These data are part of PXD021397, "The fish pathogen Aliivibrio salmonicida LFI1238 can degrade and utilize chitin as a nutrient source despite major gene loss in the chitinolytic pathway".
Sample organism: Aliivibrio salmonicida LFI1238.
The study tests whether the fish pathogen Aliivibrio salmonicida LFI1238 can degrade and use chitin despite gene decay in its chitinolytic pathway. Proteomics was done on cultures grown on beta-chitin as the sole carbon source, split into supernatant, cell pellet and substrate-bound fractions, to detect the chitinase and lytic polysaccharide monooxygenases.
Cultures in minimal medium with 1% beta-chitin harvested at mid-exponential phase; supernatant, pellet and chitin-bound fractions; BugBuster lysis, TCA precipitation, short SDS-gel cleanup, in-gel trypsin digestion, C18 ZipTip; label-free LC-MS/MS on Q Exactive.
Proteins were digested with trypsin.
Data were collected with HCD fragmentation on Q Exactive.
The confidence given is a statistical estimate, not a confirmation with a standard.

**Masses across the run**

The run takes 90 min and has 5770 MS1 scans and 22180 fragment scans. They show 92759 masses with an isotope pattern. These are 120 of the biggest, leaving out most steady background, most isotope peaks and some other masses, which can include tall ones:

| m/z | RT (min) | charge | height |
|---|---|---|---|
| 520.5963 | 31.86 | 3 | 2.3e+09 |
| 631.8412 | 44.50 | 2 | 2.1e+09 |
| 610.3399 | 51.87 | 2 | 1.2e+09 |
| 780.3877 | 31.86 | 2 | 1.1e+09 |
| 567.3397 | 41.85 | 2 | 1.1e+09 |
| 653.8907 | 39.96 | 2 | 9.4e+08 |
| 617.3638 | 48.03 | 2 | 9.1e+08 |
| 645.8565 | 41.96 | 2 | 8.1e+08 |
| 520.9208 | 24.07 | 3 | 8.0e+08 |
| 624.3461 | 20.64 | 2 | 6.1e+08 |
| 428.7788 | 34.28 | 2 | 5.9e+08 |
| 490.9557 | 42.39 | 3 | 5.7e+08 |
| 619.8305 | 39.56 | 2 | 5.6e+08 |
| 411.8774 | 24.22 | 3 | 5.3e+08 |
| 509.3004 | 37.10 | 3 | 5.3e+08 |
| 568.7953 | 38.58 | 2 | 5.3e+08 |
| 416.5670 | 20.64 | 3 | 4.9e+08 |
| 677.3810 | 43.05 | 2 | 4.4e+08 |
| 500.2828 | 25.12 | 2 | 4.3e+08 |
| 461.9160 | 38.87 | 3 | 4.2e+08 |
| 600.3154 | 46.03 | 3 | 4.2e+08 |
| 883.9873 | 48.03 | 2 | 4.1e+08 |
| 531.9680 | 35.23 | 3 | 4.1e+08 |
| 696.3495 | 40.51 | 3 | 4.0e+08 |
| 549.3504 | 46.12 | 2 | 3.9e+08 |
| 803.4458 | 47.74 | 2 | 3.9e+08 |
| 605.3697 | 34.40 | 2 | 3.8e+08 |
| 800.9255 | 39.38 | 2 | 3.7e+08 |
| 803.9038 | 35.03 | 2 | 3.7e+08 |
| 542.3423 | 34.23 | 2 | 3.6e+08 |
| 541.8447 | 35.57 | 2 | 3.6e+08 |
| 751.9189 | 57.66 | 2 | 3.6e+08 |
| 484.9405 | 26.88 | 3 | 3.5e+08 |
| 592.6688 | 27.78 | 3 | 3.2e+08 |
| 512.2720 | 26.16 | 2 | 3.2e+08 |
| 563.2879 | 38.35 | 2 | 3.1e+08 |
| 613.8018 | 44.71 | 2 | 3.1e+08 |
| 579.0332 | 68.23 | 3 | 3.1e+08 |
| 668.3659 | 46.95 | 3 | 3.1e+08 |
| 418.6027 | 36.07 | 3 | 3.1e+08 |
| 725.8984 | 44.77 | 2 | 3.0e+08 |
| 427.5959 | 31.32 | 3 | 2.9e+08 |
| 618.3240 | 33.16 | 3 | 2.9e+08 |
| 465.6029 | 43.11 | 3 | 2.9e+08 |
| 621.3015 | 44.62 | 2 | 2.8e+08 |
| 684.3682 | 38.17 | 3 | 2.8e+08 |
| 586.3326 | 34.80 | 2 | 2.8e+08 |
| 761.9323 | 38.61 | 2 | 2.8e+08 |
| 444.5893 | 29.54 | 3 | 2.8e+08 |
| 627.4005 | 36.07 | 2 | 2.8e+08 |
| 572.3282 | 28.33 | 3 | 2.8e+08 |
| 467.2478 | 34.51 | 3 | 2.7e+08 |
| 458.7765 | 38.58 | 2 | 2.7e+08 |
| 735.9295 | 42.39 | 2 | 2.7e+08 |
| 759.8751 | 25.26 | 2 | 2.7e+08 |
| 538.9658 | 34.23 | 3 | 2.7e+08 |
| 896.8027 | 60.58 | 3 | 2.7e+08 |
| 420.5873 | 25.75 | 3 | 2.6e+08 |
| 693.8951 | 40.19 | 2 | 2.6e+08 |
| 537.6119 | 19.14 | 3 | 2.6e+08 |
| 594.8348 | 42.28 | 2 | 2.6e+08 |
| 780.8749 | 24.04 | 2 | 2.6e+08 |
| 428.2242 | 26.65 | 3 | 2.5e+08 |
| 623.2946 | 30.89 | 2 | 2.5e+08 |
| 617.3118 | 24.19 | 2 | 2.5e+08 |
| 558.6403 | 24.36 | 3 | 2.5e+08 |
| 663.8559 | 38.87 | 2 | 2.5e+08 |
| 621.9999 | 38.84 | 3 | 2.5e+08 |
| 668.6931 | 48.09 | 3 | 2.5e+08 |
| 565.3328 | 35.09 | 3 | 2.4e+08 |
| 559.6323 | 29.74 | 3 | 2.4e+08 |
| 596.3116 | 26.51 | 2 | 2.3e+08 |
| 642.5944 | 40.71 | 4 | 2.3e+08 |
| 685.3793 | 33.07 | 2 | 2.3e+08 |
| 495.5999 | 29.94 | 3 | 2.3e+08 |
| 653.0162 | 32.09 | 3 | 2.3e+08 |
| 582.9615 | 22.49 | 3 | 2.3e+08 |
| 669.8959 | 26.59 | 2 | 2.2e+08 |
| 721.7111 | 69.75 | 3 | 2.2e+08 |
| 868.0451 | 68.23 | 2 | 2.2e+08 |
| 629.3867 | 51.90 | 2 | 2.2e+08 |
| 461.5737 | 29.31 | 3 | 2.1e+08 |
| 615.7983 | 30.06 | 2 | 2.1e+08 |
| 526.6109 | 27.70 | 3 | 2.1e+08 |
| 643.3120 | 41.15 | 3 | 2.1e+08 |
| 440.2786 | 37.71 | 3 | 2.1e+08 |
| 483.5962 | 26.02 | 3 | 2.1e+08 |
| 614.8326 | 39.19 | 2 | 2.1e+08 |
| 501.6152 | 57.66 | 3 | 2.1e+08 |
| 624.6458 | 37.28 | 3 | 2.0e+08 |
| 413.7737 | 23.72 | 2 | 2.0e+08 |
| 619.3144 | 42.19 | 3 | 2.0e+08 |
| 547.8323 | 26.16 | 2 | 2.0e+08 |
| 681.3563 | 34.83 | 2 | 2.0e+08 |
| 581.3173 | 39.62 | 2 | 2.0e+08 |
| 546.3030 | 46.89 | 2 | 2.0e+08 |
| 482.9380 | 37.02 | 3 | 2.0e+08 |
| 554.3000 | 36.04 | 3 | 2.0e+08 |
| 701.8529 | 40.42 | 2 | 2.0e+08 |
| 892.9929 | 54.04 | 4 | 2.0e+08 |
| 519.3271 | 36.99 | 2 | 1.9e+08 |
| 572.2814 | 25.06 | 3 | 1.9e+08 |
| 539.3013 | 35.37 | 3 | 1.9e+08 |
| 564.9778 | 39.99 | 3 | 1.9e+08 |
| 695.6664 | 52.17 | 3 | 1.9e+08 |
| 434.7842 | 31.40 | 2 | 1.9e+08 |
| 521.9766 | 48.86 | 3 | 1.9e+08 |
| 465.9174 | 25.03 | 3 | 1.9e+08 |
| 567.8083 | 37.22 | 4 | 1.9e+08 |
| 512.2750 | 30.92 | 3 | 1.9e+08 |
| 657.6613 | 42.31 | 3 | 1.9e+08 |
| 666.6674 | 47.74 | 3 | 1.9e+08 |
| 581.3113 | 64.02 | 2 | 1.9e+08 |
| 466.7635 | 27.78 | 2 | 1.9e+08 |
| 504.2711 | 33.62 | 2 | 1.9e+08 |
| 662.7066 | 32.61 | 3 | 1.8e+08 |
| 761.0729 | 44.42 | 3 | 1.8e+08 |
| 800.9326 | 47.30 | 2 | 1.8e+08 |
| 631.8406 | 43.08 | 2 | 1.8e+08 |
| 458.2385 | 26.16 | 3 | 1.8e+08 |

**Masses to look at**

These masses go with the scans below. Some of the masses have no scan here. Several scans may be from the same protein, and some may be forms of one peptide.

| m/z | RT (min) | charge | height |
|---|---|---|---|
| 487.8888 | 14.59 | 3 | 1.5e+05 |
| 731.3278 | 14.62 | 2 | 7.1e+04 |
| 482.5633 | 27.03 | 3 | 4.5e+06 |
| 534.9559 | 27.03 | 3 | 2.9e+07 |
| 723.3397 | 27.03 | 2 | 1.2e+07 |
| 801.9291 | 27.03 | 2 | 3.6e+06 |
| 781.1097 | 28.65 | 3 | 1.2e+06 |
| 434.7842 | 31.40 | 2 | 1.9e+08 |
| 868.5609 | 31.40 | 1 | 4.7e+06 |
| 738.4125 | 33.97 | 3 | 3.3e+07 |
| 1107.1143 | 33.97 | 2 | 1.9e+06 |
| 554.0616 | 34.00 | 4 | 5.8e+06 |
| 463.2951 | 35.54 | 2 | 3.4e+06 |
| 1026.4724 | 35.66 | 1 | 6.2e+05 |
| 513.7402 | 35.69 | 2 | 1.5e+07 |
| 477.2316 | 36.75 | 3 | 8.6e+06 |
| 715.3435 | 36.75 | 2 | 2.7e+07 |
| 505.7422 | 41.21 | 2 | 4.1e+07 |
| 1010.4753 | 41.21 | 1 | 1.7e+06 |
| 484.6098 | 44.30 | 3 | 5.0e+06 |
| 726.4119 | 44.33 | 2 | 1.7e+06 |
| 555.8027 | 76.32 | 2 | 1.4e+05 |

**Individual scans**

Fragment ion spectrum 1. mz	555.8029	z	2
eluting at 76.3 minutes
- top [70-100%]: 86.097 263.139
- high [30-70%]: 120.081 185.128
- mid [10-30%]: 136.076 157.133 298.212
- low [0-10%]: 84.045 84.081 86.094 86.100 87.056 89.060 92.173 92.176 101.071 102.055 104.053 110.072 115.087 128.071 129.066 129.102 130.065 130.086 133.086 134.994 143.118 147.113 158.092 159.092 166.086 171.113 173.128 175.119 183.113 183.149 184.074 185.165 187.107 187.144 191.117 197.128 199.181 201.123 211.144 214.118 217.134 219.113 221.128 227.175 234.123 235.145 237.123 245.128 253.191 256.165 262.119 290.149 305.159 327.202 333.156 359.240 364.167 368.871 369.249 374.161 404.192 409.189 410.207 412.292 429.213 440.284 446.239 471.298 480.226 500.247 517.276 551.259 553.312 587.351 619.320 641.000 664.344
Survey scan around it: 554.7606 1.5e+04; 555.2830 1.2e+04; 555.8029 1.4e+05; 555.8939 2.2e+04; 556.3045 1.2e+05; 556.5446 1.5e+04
Assignments: 86.097 (imm. L/I), 263.139 (y2), 120.081 (imm. F), 185.128 (b2), 157.133 (a2), 298.212 (b3), 333.156 (AFN internal), 262.119 (FN internal), 87.056 (imm. N), 234.123 (FN-CO internal), 256.165 (LAA internal), 245.128 (y2-H2O), 410.207 (y3), 166.086 (y1), 440.284 (b5), 219.113 (AF internal), 369.249 (b4), 404.192 (AAFN internal), 412.292 (a5), 227.175 (LL internal), 191.117 (AF-CO internal), 409.189 (FNF internal), 587.351 (b6), 290.149 (AAF internal), 480.226 (AFNF internal), 199.181 (LL-CO internal)
ID: ALLAAFNFPF
Estimated confidence: near certain, 99%
Source protein: Large ribosomal subunit protein uL5 (rplE, B6EPT7)

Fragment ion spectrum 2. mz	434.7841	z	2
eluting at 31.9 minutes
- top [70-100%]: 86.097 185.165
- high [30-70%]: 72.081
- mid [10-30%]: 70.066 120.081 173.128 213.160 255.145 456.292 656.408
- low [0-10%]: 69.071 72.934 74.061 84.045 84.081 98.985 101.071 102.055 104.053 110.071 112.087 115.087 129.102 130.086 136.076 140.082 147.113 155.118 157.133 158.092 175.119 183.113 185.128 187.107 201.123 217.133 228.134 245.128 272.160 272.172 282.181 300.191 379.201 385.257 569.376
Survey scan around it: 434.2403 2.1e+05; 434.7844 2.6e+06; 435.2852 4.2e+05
Assignments: 86.097 (imm. L/I), 185.165 (a2), 72.081 (imm. V), 656.408 (y6), 70.066 (imm. P), 213.160 (b2), 456.292 (y4), 173.128 (SI-CO internal), 255.145 (y2-NH3), 201.123 (SI internal), 175.119 (y1), 272.172 (y2), 272.160 (SIA internal), 282.181 (b3-H2O), 300.191 (b3), 569.376 (y5), 385.257 (y3), 157.133 (IA-CO internal), 187.107 (VS internal), 112.087 (imm. R-NH3), 183.113 (SI-H2O internal), 185.128 (IA internal), 158.092 (y1-NH3)
ID: LVSIALPR
Estimated confidence: near certain, 99%
Source protein: Large ribosomal subunit protein uL5 (rplE, B6EPT7)

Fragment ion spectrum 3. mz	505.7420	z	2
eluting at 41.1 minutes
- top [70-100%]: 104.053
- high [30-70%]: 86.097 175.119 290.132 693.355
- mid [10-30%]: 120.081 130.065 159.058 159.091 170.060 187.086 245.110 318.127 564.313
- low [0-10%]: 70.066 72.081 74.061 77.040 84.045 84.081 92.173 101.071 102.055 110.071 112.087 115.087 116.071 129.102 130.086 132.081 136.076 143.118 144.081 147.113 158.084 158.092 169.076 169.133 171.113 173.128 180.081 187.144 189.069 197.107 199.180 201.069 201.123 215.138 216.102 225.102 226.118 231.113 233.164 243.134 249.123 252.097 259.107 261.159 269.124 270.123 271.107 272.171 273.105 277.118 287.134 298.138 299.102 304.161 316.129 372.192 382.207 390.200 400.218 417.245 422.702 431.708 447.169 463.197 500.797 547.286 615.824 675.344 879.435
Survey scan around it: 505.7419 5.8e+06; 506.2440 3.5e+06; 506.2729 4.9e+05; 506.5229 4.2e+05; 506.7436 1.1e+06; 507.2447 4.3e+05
Assignments: 104.053 (imm. M), 290.132 (a2), 86.097 (imm. L/I), 693.355 (y5), 175.119 (y1), 159.091 (imm. W), 564.313 (y4), 318.127 (b2), 120.081 (imm. F), 879.435 (y6), 675.344 (y5-H2O), 417.245 (y3), 277.118 (EF internal), 316.129 (WE internal), 102.055 (imm. E), 287.134 (y2-NH3), 304.161 (y2), 431.708 (y6-NH3++), 233.164 (FL-CO internal), 84.045 (imm. E-H2O), 243.134 (LE internal), 158.092 (y1-NH3), 400.218 (y3-NH3), 112.087 (imm. R-NH3), 249.123 (EF-CO internal), 215.138 (LE-CO internal), 261.159 (FL internal), 372.192 (EFL-H2O internal), 447.169 (b3), 547.286 (y4-NH3), 390.200 (EFL internal), 463.197 (WEF internal), 259.107 (EF-H2O internal)
ID: MWEFLER
Estimated confidence: near certain, 99%
Source protein: Large ribosomal subunit protein uL5 (rplE, B6EPT7)

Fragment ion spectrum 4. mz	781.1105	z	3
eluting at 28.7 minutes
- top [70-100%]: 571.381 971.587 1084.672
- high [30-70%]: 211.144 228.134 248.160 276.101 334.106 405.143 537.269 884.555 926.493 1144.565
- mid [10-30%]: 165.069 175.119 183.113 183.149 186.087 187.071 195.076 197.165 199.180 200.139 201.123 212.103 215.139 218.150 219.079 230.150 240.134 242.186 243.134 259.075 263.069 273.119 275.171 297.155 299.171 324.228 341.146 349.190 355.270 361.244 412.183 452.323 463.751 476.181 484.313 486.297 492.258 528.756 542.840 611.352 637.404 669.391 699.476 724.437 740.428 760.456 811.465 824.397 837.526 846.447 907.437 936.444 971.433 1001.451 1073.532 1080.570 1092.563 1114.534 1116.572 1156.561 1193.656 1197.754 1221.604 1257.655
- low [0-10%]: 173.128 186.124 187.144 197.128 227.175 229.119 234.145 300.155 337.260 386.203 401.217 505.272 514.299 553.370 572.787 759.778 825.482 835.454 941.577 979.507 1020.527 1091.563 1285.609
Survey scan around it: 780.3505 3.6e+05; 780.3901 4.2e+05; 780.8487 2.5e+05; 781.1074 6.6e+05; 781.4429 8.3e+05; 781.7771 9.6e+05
Assignments: 971.587 (y9), 571.381 (y5), 1084.672 (y10), 1144.565 (b11), 926.493 (b9), 248.160 (y2), 884.555 (y8), 537.269 (b10++), 405.143 (AADM[Oxidation] internal), 334.106 (ADM[Oxidation] internal), 211.144 (PL internal), 740.428 (b7), 263.069 (DM[Oxidation] internal), 463.751 (b9++), 811.465 (b8), 1080.570 (b11-CH4SO), 201.123 (IS internal), 1257.655 (b12), 199.180 (LL-CO internal), 361.244 (y3), 699.476 (y6), 324.228 (PLI internal), 669.391 (b6), 215.139 (IT internal), 486.297 (y9++), 243.134 (LE internal), 542.840 (y10++), 1197.754 (y11), 1116.572 (a11), 183.113 (IS-H2O internal), 186.087 (NA internal), 1073.532 (b10), 183.149 (PL-CO internal), 355.270 (b3), 452.323 (KPLI internal), 230.150 (y2-H2O), 1193.656 (b12-CH4SO), 484.313 (b4), 273.119 (SGQ internal), 528.756 (b10-NH3++), 242.186 (b2), 187.071 (AD internal), 219.079 (M[Oxidation]A internal), 197.128 (IT-H2O internal), 227.175 (LL internal), 337.260 (b3-H2O), 759.778 (precursor-CH4SO+++), 234.145 (b4-NH3++), 173.128 (IS-CO internal), 553.370 (y5-H2O), 386.203 (ISGQ internal), 572.787 (b11++), 187.144 (IT-CO internal)
ID: KLLENAAADM[Oxidation]AIISGQKPLITK
Estimated confidence: near certain, 99%
Source protein: Large ribosomal subunit protein uL5 (rplE, B6EPT7)

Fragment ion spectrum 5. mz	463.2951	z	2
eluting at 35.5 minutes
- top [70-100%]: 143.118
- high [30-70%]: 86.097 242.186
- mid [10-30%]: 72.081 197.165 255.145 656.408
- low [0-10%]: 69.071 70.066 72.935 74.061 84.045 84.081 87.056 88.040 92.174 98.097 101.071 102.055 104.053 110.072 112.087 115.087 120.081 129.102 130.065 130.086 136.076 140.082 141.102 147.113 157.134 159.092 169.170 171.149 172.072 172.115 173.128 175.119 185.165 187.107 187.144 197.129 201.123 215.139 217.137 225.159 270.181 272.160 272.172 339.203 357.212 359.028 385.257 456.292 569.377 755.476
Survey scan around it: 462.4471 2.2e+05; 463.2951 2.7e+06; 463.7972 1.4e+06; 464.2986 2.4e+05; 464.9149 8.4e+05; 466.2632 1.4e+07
Against scan 2, this peptide measures about 57.02 Da heavier. Shared peaks include that scan's y1, y2, y3, y4, y5 and y6. Moved by the same mass: scan 2's b2 to 270.181, b3 to 357.212.
Assignments: 143.118 (a1), 242.186 (a2), 86.097 (imm. L/I), 656.408 (y6), 72.081 (imm. V), 255.145 (y2-NH3), 70.066 (imm. P), 456.292 (y4), 270.181 (b2), 272.160 (SIA internal), 201.123 (SI internal), 272.172 (y2), 569.377 (y5), 175.119 (y1), 755.476 (y7), 339.203 (b3-H2O), 173.128 (SI-CO internal), 357.212 (b3), 112.087 (imm. R-NH3), 187.107 (VS internal), 385.257 (y3)
ID: [Carbamidomethyl]-LVSIALPR
Estimated confidence: very likely, 90%
Source protein: Large ribosomal subunit protein uL5 (rplE, B6EPT7)

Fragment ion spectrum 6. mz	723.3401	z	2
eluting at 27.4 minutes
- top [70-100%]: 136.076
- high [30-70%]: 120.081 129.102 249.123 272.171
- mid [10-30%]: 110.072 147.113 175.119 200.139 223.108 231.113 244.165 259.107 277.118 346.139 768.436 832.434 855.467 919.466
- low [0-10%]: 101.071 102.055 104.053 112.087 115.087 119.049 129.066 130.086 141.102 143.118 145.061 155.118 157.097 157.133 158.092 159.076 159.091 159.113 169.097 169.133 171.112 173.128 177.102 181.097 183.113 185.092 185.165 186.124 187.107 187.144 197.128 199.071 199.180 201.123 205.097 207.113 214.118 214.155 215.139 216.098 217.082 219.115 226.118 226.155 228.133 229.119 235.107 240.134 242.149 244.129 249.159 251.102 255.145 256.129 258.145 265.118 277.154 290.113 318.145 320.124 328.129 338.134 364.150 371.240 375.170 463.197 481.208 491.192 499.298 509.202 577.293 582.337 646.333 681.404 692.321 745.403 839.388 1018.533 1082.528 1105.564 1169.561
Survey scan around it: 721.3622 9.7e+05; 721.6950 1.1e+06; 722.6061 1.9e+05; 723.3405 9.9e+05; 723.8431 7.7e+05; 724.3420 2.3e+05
Assignments: 136.076 (imm. Y), 272.171 (y2), 249.123 (a2), 120.081 (imm. F), 175.119 (y1), 919.466 (y8), 855.467 (y8-CH4SO), 223.108 (SY-CO internal), 346.139 (b3-H2O), 259.107 (b2-H2O), 832.434 (y7), 768.436 (y7-CH4SO), 277.118 (b2), 200.139 (QV-CO internal), 646.333 (y5), 102.055 (a1), 101.071 (imm. Q), 1105.564 (y10-CH4SO), 251.102 (SY internal), 745.403 (y6), 1169.561 (y10), 582.337 (y5-CH4SO), 371.240 (y3), 499.298 (y4), 235.107 (FS internal), 364.150 (b3), 1082.528 (y9), 1018.533 (y9-CH4SO), 207.113 (FS-CO internal), 681.404 (y6-CH4SO), 255.145 (y2-NH3), 169.097 (SV-H2O internal), 320.124 (SYS-H2O internal), 228.133 (QV internal), 104.053 (imm. M), 187.107 (SV internal), 375.170 (VM[Oxidation]Q internal), 159.113 (SV-CO internal), 509.202 (b4-H2O), 197.128 (VP internal), 338.134 (SYS internal), 169.133 (VP-CO internal), 158.092 (y1-NH3), 112.087 (imm. R-NH3)
ID: EFSYSSVM[Oxidation]QVPR
Estimated confidence: near certain, 99%
Source protein: Large ribosomal subunit protein uL5 (rplE, B6EPT7)

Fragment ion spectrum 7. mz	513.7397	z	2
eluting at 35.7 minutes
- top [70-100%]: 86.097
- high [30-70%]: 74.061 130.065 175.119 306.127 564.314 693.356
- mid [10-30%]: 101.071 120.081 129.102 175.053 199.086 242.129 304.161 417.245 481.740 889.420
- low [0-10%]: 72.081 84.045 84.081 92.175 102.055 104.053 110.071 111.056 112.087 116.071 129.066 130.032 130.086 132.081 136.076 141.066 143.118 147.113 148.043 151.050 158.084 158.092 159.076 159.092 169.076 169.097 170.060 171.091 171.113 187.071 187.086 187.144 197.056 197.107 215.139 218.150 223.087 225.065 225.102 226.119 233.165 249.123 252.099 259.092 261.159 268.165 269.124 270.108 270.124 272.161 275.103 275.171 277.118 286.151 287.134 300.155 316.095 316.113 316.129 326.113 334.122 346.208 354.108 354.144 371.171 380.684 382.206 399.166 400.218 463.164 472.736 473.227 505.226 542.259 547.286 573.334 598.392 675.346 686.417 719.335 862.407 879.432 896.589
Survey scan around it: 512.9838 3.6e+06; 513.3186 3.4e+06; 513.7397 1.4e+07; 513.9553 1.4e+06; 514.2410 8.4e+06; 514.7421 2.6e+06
Relative to scan 3, this peptide measures about 16.00 Da heavier. Shared peaks include scan 3's y1, y2, y3, y4, y5 and y6. Moved by the same mass: that scan's b2 to 334.122, b3 to 463.164.
Assignments: 86.097 (imm. L/I), 175.119 (y1), 306.127 (a2), 564.314 (y4), 693.356 (y5), 481.740 (precursor-CH4SO++), 120.081 (imm. F), 417.245 (y3), 304.161 (y2), 270.124 (b2-CH4SO), 334.122 (b2), 102.055 (imm. E), 84.045 (imm. E-H2O), 463.164 (b3), 675.346 (y5-H2O), 159.092 (imm. W), 316.113 (b2-H2O), 158.092 (y1-NH3), 112.087 (imm. R-NH3), 287.134 (y2-NH3), 399.166 (b3-CH4SO), 879.432 (y6), 862.407 (y6-NH3), 277.118 (EF internal), 505.226 (precursor-NH3++), 104.053 (imm. M), 316.129 (WE internal), 249.123 (EF-CO internal), 261.159 (FL internal), 547.286 (y4-NH3), 286.151 (y2-H2O), 400.218 (y3-NH3), 233.165 (FL-CO internal)
ID: M[Oxidation]WEFLER
Estimated confidence: near certain, 99%
Source protein: Large ribosomal subunit protein uL5 (rplE, B6EPT7)

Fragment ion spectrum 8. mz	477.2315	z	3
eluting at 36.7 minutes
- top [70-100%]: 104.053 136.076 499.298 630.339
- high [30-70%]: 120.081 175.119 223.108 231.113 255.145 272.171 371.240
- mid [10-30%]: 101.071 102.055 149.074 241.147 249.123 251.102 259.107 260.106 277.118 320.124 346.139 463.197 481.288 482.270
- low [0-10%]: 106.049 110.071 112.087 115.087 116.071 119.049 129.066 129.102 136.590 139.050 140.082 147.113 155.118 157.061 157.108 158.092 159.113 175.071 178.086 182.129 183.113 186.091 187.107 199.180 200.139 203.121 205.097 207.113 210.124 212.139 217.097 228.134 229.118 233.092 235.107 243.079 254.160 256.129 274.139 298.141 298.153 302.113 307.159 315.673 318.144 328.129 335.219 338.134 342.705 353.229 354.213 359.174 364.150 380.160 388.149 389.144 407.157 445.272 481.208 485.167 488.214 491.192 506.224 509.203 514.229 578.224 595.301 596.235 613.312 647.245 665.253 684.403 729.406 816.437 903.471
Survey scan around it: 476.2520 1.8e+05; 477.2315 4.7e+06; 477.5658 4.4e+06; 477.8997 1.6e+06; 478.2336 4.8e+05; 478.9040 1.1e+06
Compared with scan 6, this peptide measures about 15.99 Da lighter. The peaks in common include that scan's b2, b3, y1, y2, y3 and y4. Shifted by that mass: scan 6's y5 to 630.339, y6 to 729.406, y7 to 816.437, y8 to 903.471.
Assignments: 104.053 (imm. M), 136.076 (imm. Y), 499.298 (y4), 630.339 (y5), 272.171 (y2), 120.081 (imm. F), 371.240 (y3), 255.145 (y2-NH3), 175.119 (y1), 223.108 (SY-CO internal), 346.139 (b3-H2O), 482.270 (y4-NH3), 251.102 (SY internal), 260.106 (MQ internal), 249.123 (a2), 481.288 (y4-H2O), 259.107 (b2-H2O), 101.071 (imm. Q), 320.124 (SYS-H2O internal), 102.055 (a1), 277.118 (b2), 509.203 (b4-H2O), 903.471 (y8), 158.092 (y1-NH3), 729.406 (y6), 256.129 (SSV-H2O internal), 315.673 (y5++), 159.113 (SV-CO internal), 364.150 (b3), 228.134 (QV internal), 235.107 (FS internal), 200.139 (QV-CO internal), 816.437 (y7), 233.092 (SY-H2O internal), 136.590 (y2++), 359.174 (VMQ internal), 112.087 (imm. R-NH3), 354.213 (y3-NH3), 338.134 (SYS internal), 613.312 (y5-NH3), 187.107 (SV internal), 175.071 (SS internal), 157.061 (SS-H2O internal), 157.108 (y1-H2O), 254.160 (y2-H2O), 596.235 (b5-H2O), 307.159 (y5-NH3++), 217.097 (FS-H2O internal), 274.139 (SSV internal), 207.113 (FS-CO internal), 353.229 (y3-H2O)
ID: EFSYSSVMQVPR
Estimated confidence: near certain, 99%
Source protein: Large ribosomal subunit protein uL5 (rplE, B6EPT7)

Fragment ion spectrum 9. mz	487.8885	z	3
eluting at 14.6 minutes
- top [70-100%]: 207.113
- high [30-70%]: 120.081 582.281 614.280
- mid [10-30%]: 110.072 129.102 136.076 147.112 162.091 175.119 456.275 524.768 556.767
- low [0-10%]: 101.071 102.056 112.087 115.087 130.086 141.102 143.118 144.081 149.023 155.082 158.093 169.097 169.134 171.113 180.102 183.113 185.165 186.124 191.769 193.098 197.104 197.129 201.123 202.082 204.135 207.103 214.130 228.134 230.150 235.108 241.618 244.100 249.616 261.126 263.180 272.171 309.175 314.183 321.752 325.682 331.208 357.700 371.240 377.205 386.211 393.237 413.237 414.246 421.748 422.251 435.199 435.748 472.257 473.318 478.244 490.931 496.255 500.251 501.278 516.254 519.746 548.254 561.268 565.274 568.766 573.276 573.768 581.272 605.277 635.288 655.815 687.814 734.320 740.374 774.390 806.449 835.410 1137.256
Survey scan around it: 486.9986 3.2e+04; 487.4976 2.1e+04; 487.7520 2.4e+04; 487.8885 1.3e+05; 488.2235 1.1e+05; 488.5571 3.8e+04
Assignments: 207.113 (a2), 582.281 (y11-CH4SO++), 120.081 (imm. F), 614.280 (y11++), 524.768 (y10-CH4SO++), 175.119 (y1), 556.767 (y10++), 136.076 (imm. Y), 235.108 (b2), 331.208 (y3), 501.278 (y5-CH4SO), 687.814 (y12++), 414.246 (y4-CH4SO), 158.093 (y1-NH3), 565.274 (y5), 655.815 (y12-CH4SO++), 734.320 (b7), 112.087 (imm. R-NH3), 314.183 (y3-NH3), 478.244 (y4), 605.277 (y11-H2O++), 548.254 (y5-NH3), 519.746 (y9-NH3++), 835.410 (y8-CH4SO), 214.130 (GR internal)
ID: SFDGRGNYSM[Oxidation]GVR
Estimated confidence: near certain, 99%
Source protein: Large ribosomal subunit protein uL5 (rplE, B6EPT7)

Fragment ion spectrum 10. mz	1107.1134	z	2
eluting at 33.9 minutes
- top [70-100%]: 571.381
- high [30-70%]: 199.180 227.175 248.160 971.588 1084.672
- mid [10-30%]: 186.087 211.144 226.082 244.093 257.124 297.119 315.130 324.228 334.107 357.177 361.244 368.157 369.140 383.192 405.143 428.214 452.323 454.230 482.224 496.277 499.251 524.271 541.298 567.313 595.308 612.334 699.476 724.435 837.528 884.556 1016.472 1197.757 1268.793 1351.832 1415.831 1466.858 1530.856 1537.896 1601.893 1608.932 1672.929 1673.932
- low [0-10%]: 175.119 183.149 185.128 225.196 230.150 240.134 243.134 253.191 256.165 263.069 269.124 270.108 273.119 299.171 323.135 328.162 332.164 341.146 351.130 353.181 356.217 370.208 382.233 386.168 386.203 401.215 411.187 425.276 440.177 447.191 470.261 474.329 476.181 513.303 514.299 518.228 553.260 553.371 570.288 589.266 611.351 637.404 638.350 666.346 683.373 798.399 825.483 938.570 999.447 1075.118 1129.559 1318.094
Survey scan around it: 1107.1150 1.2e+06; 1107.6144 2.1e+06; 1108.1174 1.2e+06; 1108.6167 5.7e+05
Compared with scan 4, this peptide measures about 128.10 Da lighter. The peaks in common include scan 4's y2, y3, y5, y6, y8, y9, y10 and y11. Moved by the same mass: scan 4's b3 to 227.175 (b2 here), b4 to 356.217 (b3 here), b6 to 541.298 (b5 here), b7 to 612.334 (b6 here), b8 to 683.373 (b7 here).
Assignments: 571.381 (y5), 971.588 (y9), 1084.672 (y10), 199.180 (a2), 248.160 (y2), 227.175 (b2), 1197.757 (y11), 211.144 (PL internal), 884.556 (y8), 699.476 (y6), 541.298 (b5), 1268.793 (y12), 1601.893 (y15), 1537.896 (y15-CH4SO), 361.244 (y3), 1466.858 (y14-CH4SO), 324.228 (PLI internal), 1530.856 (y14), 315.130 (ENA internal), 428.214 (LENA internal), 1608.932 (y16-CH4SO), 297.119 (ENA-H2O internal), 334.107 (ADM[Oxidation] internal), 186.087 (NA internal), 257.124 (NAA internal), 1673.932 (y16 M+1), 357.177 (LEN internal), 612.334 (b6), 1351.832 (y13-CH4SO), 1672.929 (y16), 1415.831 (y13), 524.271 (b5-NH3), 595.308 (b6-NH3), 244.093 (EN internal), 405.143 (AADM[Oxidation] internal), 1016.472 (b10), 452.323 (KPLI internal), 226.082 (EN-H2O internal), 243.134 (LE internal), 1075.118 (precursor-CH4SO++), 553.371 (y5-H2O), 386.203 (ISGQ internal), 183.149 (PL-CO internal), 356.217 (b3), 273.119 (SGQ internal), 425.276 (PLIT internal), 798.399 (b8), 666.346 (b7-NH3), 999.447 (b10-NH3), 513.303 (a5), 230.150 (y2-H2O), 1129.559 (b11), 470.261 (b4), 386.168 (ENAA internal), 447.191 (DM[Oxidation]AI internal), 474.329 (y4), 401.215 (SGQK internal), 332.164 (M[Oxidation]AI internal), 263.069 (DM[Oxidation] internal), 185.128 (AI internal), 683.373 (b7), 328.162 (NAAA internal)
ID: LLENAAADM[Oxidation]AIISGQKPLITK
Estimated confidence: near certain, 99%
Source protein: Large ribosomal subunit protein uL5 (rplE, B6EPT7)

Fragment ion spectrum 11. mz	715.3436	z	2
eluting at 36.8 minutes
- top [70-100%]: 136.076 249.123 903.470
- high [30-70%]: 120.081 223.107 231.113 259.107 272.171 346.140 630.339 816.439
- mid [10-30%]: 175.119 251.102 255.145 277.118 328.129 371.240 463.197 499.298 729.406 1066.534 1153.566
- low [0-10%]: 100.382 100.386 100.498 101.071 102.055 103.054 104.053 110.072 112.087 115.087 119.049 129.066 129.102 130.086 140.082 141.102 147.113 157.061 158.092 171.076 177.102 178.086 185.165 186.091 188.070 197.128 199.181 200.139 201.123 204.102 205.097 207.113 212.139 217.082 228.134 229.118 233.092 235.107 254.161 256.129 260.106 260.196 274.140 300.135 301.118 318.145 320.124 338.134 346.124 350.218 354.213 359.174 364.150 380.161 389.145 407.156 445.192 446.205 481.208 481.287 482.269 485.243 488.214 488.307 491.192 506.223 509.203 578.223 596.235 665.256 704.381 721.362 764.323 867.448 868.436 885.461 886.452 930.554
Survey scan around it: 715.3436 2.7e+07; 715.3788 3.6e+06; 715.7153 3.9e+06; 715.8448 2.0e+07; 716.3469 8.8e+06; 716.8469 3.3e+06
Same neutral mass as scan 8, in a different charge state and at about the same time. The peaks in common include that scan's y1, y2, y3, y4, y5, y6, y7 and y8.
Assignments: 136.076 (imm. Y), 249.123 (a2), 903.470 (y8), 272.171 (y2), 120.081 (imm. F), 630.339 (y5), 816.439 (y7), 223.107 (SY-CO internal), 259.107 (b2-H2O), 346.140 (b3-H2O), 1153.566 (y10), 729.406 (y6), 277.118 (b2), 499.298 (y4), 175.119 (y1), 371.240 (y3), 1066.534 (y9), 255.145 (y2-NH3), 251.102 (SY internal), 509.203 (b4-H2O), 364.150 (b3), 260.106 (MQ internal), 102.055 (a1), 320.124 (SYS-H2O internal), 338.134 (SYS internal), 596.235 (b5-H2O), 233.092 (SY-H2O internal), 318.145 (SVM internal), 359.174 (VMQ internal), 256.129 (SSV-H2O internal), 235.107 (FS internal), 104.053 (imm. M), 885.461 (y8-H2O), 274.140 (SSV internal), 886.452 (y8-NH3), 101.071 (imm. Q), 300.135 (SVM-H2O internal), 158.092 (y1-NH3), 228.134 (QV internal), 482.269 (y4-NH3), 200.139 (QV-CO internal), 254.161 (y2-H2O), 481.287 (y4-H2O), 354.213 (y3-NH3), 112.087 (imm. R-NH3), 446.205 (SVMQ internal), 207.113 (FS-CO internal), 197.128 (VP internal)
ID: EFSYSSVMQVPR
Estimated confidence: near certain, 99%
Source protein: Large ribosomal subunit protein uL5 (rplE, B6EPT7)
Likely co-fragmented peptide: IVHGGEQFTSSALITDEVLK/3 at m/z 715.38, with 147.113 (y1), 260.196 (y2), 350.218 (b3), 488.307 (y4), 704.381 (y6), 721.362 (b7), 868.436 (b8), 930.554 (y8)

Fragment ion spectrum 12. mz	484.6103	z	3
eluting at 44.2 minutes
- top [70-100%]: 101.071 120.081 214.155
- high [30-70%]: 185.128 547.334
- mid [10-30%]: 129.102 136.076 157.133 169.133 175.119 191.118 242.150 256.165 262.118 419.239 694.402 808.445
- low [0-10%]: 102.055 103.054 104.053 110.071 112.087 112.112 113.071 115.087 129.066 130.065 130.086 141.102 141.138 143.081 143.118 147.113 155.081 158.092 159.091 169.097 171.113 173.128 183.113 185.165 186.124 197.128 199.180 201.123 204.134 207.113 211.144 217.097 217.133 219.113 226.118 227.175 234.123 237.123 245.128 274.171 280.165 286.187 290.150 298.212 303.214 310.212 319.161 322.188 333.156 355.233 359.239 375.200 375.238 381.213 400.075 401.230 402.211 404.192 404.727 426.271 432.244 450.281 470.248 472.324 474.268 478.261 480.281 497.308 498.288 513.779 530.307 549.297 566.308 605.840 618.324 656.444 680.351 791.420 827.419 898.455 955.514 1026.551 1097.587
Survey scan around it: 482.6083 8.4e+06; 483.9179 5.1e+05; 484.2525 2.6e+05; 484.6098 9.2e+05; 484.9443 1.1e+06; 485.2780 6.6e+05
Assignments: 214.155 (a2), 120.081 (imm. F), 101.071 (a1), 547.334 (y4), 185.128 (LA internal), 157.133 (LA-CO internal), 242.150 (b2), 808.445 (y6), 129.102 (y1-H2O), 694.402 (y5), 262.118 (FN internal), 256.165 (LAA internal), 191.118 (AF-CO internal), 199.180 (LL-CO internal), 955.514 (y7), 115.087 (AA-CO internal), 1026.551 (y8), 426.271 (b4), 234.123 (FN-CO internal), 147.113 (y1), 227.175 (LL internal), 549.297 (y9++), 355.233 (b3), 219.113 (AF internal), 478.261 (y7++), 513.779 (y8++), 1097.587 (y9), 245.128 (FP internal), 530.307 (y4-NH3), 333.156 (AFN internal), 791.420 (y6-NH3), 143.081 (AA internal), 217.133 (y3-NH3++), 130.086 (y1-NH3), 605.840 (y10++), 274.171 (y4++), 298.212 (LLA internal), 497.308 (b5), 401.230 (PFR internal), 450.281 (y3), 112.087 (imm. R-NH3), 303.214 (y2), 404.727 (y6++), 404.192 (AAFN internal), 286.187 (y2-NH3), 290.150 (AAF internal), 129.066 (b1)
ID: [Carbamidomethyl]-ALLAAFNFPFRK
Estimated confidence: very likely, 85%
Source protein: Large ribosomal subunit protein uL5 (rplE, B6EPT7)

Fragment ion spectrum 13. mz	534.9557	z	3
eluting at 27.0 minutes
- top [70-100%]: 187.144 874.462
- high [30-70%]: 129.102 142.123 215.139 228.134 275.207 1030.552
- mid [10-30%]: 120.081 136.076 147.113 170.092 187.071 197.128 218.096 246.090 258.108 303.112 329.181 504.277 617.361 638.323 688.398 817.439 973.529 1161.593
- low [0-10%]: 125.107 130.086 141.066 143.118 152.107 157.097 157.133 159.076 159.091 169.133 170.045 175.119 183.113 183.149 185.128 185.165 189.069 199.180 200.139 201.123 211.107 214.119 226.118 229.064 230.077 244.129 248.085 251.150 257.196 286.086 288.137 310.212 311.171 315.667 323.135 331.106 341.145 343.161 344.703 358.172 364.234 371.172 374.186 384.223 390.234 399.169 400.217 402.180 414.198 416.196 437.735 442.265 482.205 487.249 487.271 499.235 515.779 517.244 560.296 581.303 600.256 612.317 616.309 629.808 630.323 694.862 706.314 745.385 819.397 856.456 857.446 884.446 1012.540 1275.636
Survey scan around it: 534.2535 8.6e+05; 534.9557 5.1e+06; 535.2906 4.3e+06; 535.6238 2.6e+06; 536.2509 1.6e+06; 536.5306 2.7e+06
Assignments: 187.144 (a2), 874.462 (y8), 215.139 (b2), 129.102 (y1-H2O), 1030.552 (y10), 228.134 (LN internal), 275.207 (y2), 504.277 (y4), 688.398 (y6), 246.090 (NM internal), 197.128 (b2-H2O), 329.181 (TLN internal), 303.112 (NMG internal), 147.113 (y1), 187.071 (GE internal), 218.096 (NM-CO internal), 617.361 (y5), 258.108 (GEA internal), 973.529 (y9), 1161.593 (y11), 638.323 (y12++), 817.439 (y7), 581.303 (y11++), 437.735 (y8++), 390.234 (y3), 130.086 (y1-NH3), 745.385 (y14++), 442.265 (b4), 310.212 (b3-H2O), 157.133 (AI-CO internal), 358.172 (NDK internal), 189.069 (MG internal), 200.139 (LN-CO internal), 515.779 (y10++), 343.161 (IND internal), 694.862 (y13++), 159.076 (GE-CO internal), 244.129 (y4-NH3++), 257.196 (y2-H2O), 414.198 (AIND internal), 157.097 (GV internal), 1275.636 (y12), 856.456 (y8-H2O), 630.323 (b6), 344.703 (y6++), 416.196 (LNMG internal), 400.217 (y7-H2O++), 1012.540 (y10-H2O), 629.808 (y12-NH3++), 288.137 (MGV internal), 402.180 (NMGV internal), 487.271 (y9++), 230.077 (ND internal), 185.128 (AI internal), 214.119 (GVG internal), 311.171 (TLN-H2O internal), 612.317 (b6-H2O), 487.249 (y4-NH3)
ID: ITLNMGVGEAINDKK
Estimated confidence: near certain, 99%
Source protein: Large ribosomal subunit protein uL5 (rplE, B6EPT7)

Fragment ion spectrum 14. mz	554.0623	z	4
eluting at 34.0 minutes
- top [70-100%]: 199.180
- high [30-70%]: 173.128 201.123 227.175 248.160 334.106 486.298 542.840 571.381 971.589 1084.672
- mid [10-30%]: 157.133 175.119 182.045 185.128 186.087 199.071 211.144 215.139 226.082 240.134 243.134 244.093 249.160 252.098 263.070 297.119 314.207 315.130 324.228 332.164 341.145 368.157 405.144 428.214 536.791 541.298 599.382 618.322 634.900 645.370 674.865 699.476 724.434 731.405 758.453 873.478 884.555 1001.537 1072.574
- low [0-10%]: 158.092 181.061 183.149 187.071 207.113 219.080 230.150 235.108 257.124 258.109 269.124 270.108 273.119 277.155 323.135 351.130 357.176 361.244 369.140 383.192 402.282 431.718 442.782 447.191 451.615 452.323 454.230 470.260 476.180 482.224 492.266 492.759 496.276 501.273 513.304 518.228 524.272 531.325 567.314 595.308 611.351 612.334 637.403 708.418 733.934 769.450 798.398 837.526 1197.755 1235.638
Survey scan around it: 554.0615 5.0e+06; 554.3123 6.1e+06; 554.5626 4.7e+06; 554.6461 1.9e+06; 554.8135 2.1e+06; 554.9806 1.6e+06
Same neutral mass as scan 10, at another charge and at about the same time. The peaks in common include that scan's y2, y3, y5, y6, y8, y9, y10 and y11.
Assignments: 199.180 (a2), 571.381 (y5), 971.589 (y9), 227.175 (b2), 248.160 (y2), 334.106 (ADM[Oxidation] internal), 542.840 (y10++), 1084.672 (y10), 486.298 (y9++), 541.298 (b5), 297.119 (ENA-H2O internal), 884.555 (y8), 634.900 (y12++), 599.382 (y11++), 314.207 (IIS internal), 315.130 (ENA internal), 405.144 (AADM[Oxidation] internal), 332.164 (M[Oxidation]AI internal), 699.476 (y6), 428.214 (LENA internal), 324.228 (PLI internal), 357.176 (LEN internal), 230.150 (y2-H2O), 361.244 (y3), 257.124 (NAA internal), 612.334 (b6), 798.398 (b8), 447.191 (DM[Oxidation]AI internal), 470.260 (b4), 273.119 (SGQ internal), 442.782 (y8++), 513.304 (a5), 1197.755 (y11), 452.323 (KPLI internal), 595.308 (b6-NH3), 524.272 (b5-NH3), 708.418 (y13++), 258.109 (AAD internal)
ID: LLENAAADM[Oxidation]AIISGQKPLITK
Estimated confidence: near certain, 99%
Source protein: Large ribosomal subunit protein uL5 (rplE, B6EPT7)

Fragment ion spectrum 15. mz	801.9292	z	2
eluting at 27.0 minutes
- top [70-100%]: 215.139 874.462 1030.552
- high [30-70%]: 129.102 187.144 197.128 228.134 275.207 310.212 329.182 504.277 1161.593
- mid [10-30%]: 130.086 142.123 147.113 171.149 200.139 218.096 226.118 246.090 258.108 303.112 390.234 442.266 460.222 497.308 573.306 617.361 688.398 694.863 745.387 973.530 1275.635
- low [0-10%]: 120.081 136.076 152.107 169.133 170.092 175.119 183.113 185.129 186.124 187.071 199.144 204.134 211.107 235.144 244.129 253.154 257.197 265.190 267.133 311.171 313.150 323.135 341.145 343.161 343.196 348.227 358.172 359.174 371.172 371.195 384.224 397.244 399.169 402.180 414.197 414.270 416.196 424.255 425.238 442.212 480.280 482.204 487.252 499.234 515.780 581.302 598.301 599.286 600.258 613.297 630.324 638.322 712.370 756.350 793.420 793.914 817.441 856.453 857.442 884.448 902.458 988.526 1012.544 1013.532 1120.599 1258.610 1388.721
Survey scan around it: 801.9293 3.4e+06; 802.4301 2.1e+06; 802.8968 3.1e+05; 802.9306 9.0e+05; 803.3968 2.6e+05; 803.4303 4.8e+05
The same neutral mass as scan 13, in a different charge state and at about the same time. Recurring here: scan 13's y10, y10++, y11, y11++, y12, y12++, y13++ and y14++.
Assignments: 874.462 (y8), 1030.552 (y10), 215.139 (b2), 187.144 (a2), 129.102 (y1-H2O), 197.128 (b2-H2O), 275.207 (y2), 228.134 (LN internal), 310.212 (b3-H2O), 504.277 (y4), 1161.593 (y11), 329.182 (TLN internal), 688.398 (y6), 973.530 (y9), 1275.635 (y12), 442.266 (b4), 246.090 (NM internal), 147.113 (y1), 303.112 (NMG internal), 617.361 (y5), 258.108 (GEA internal), 460.222 (TLNM internal), 130.086 (y1-NH3), 573.306 (b5), 390.234 (y3), 200.139 (LN-CO internal), 218.096 (NM-CO internal), 745.387 (y14++), 694.863 (y13++), 359.174 (LNM internal), 358.172 (NDK internal), 638.322 (y12++), 1388.721 (y13), 817.441 (y7), 244.129 (DK internal), 414.197 (AIND internal), 1013.532 (y10-NH3), 187.071 (GE internal), 257.197 (y2-H2O), 1258.610 (y12-NH3), 857.442 (y8-NH3), 402.180 (NMGV internal), 311.171 (TLN-H2O internal), 856.453 (y8-H2O), 487.252 (y4-NH3), 1012.544 (y10-H2O), 425.238 (b4-NH3), 343.161 (IND internal), 613.297 (b6-NH3), 793.420 (precursor-NH3++), 416.196 (LNMG internal), 414.270 (a4), 630.324 (b6), 515.780 (y10++), 581.302 (y11++), 185.129 (AI internal), 424.255 (b4-H2O), 371.195 (GEAI internal), 712.370 (b7-NH3)
ID: ITLNMGVGEAINDKK
Estimated confidence: near certain, 99%
Source protein: Large ribosomal subunit protein uL5 (rplE, B6EPT7)

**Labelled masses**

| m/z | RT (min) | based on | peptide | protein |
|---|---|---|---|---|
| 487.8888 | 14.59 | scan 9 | SFDGRGNYSM[Oxidation]GVR | rplE |
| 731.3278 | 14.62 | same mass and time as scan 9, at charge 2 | SFDGRGNYSM[Oxidation]GVR | rplE |
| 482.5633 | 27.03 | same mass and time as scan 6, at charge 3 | EFSYSSVM[Oxidation]QVPR | rplE |
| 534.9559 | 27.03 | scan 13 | ITLNMGVGEAINDKK | rplE |
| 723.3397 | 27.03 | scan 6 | EFSYSSVM[Oxidation]QVPR | rplE |
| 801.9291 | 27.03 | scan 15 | ITLNMGVGEAINDKK | rplE |
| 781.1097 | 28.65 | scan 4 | KLLENAAADM[Oxidation]AIISGQKPLITK | rplE |
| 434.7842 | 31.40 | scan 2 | LVSIALPR | rplE |
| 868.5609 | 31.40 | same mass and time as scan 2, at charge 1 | LVSIALPR | rplE |
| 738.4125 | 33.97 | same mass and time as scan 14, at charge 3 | LLENAAADM[Oxidation]AIISGQKPLITK | rplE |
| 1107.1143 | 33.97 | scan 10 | LLENAAADM[Oxidation]AIISGQKPLITK | rplE |
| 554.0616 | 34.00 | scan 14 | LLENAAADM[Oxidation]AIISGQKPLITK | rplE |
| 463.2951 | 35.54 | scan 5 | [Carbamidomethyl]-LVSIALPR | rplE |
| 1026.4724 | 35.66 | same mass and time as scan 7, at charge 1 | M[Oxidation]WEFLER | rplE |
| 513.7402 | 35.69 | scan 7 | M[Oxidation]WEFLER | rplE |
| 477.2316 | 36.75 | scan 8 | EFSYSSVMQVPR | rplE |
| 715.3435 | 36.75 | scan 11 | EFSYSSVMQVPR | rplE |
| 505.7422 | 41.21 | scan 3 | MWEFLER | rplE |
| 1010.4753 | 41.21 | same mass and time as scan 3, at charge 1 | MWEFLER | rplE |
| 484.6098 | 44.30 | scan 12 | [Carbamidomethyl]-ALLAAFNFPFRK | rplE |
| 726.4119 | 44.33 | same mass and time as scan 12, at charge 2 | [Carbamidomethyl]-ALLAAFNFPFRK | rplE |
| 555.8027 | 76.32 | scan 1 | ALLAAFNFPF | rplE |

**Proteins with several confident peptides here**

- Scans 1, 2, 3, 4, 5, 6, 7, 8, 9, 10, 11, 12, 13, 14 and 15: 9 peptides of Large ribosomal subunit protein uL5 (rplE, B6EPT7). These scans cover residues 19-30, 34-69, 96-110, 121-133 and 168-179 of its 179 residues.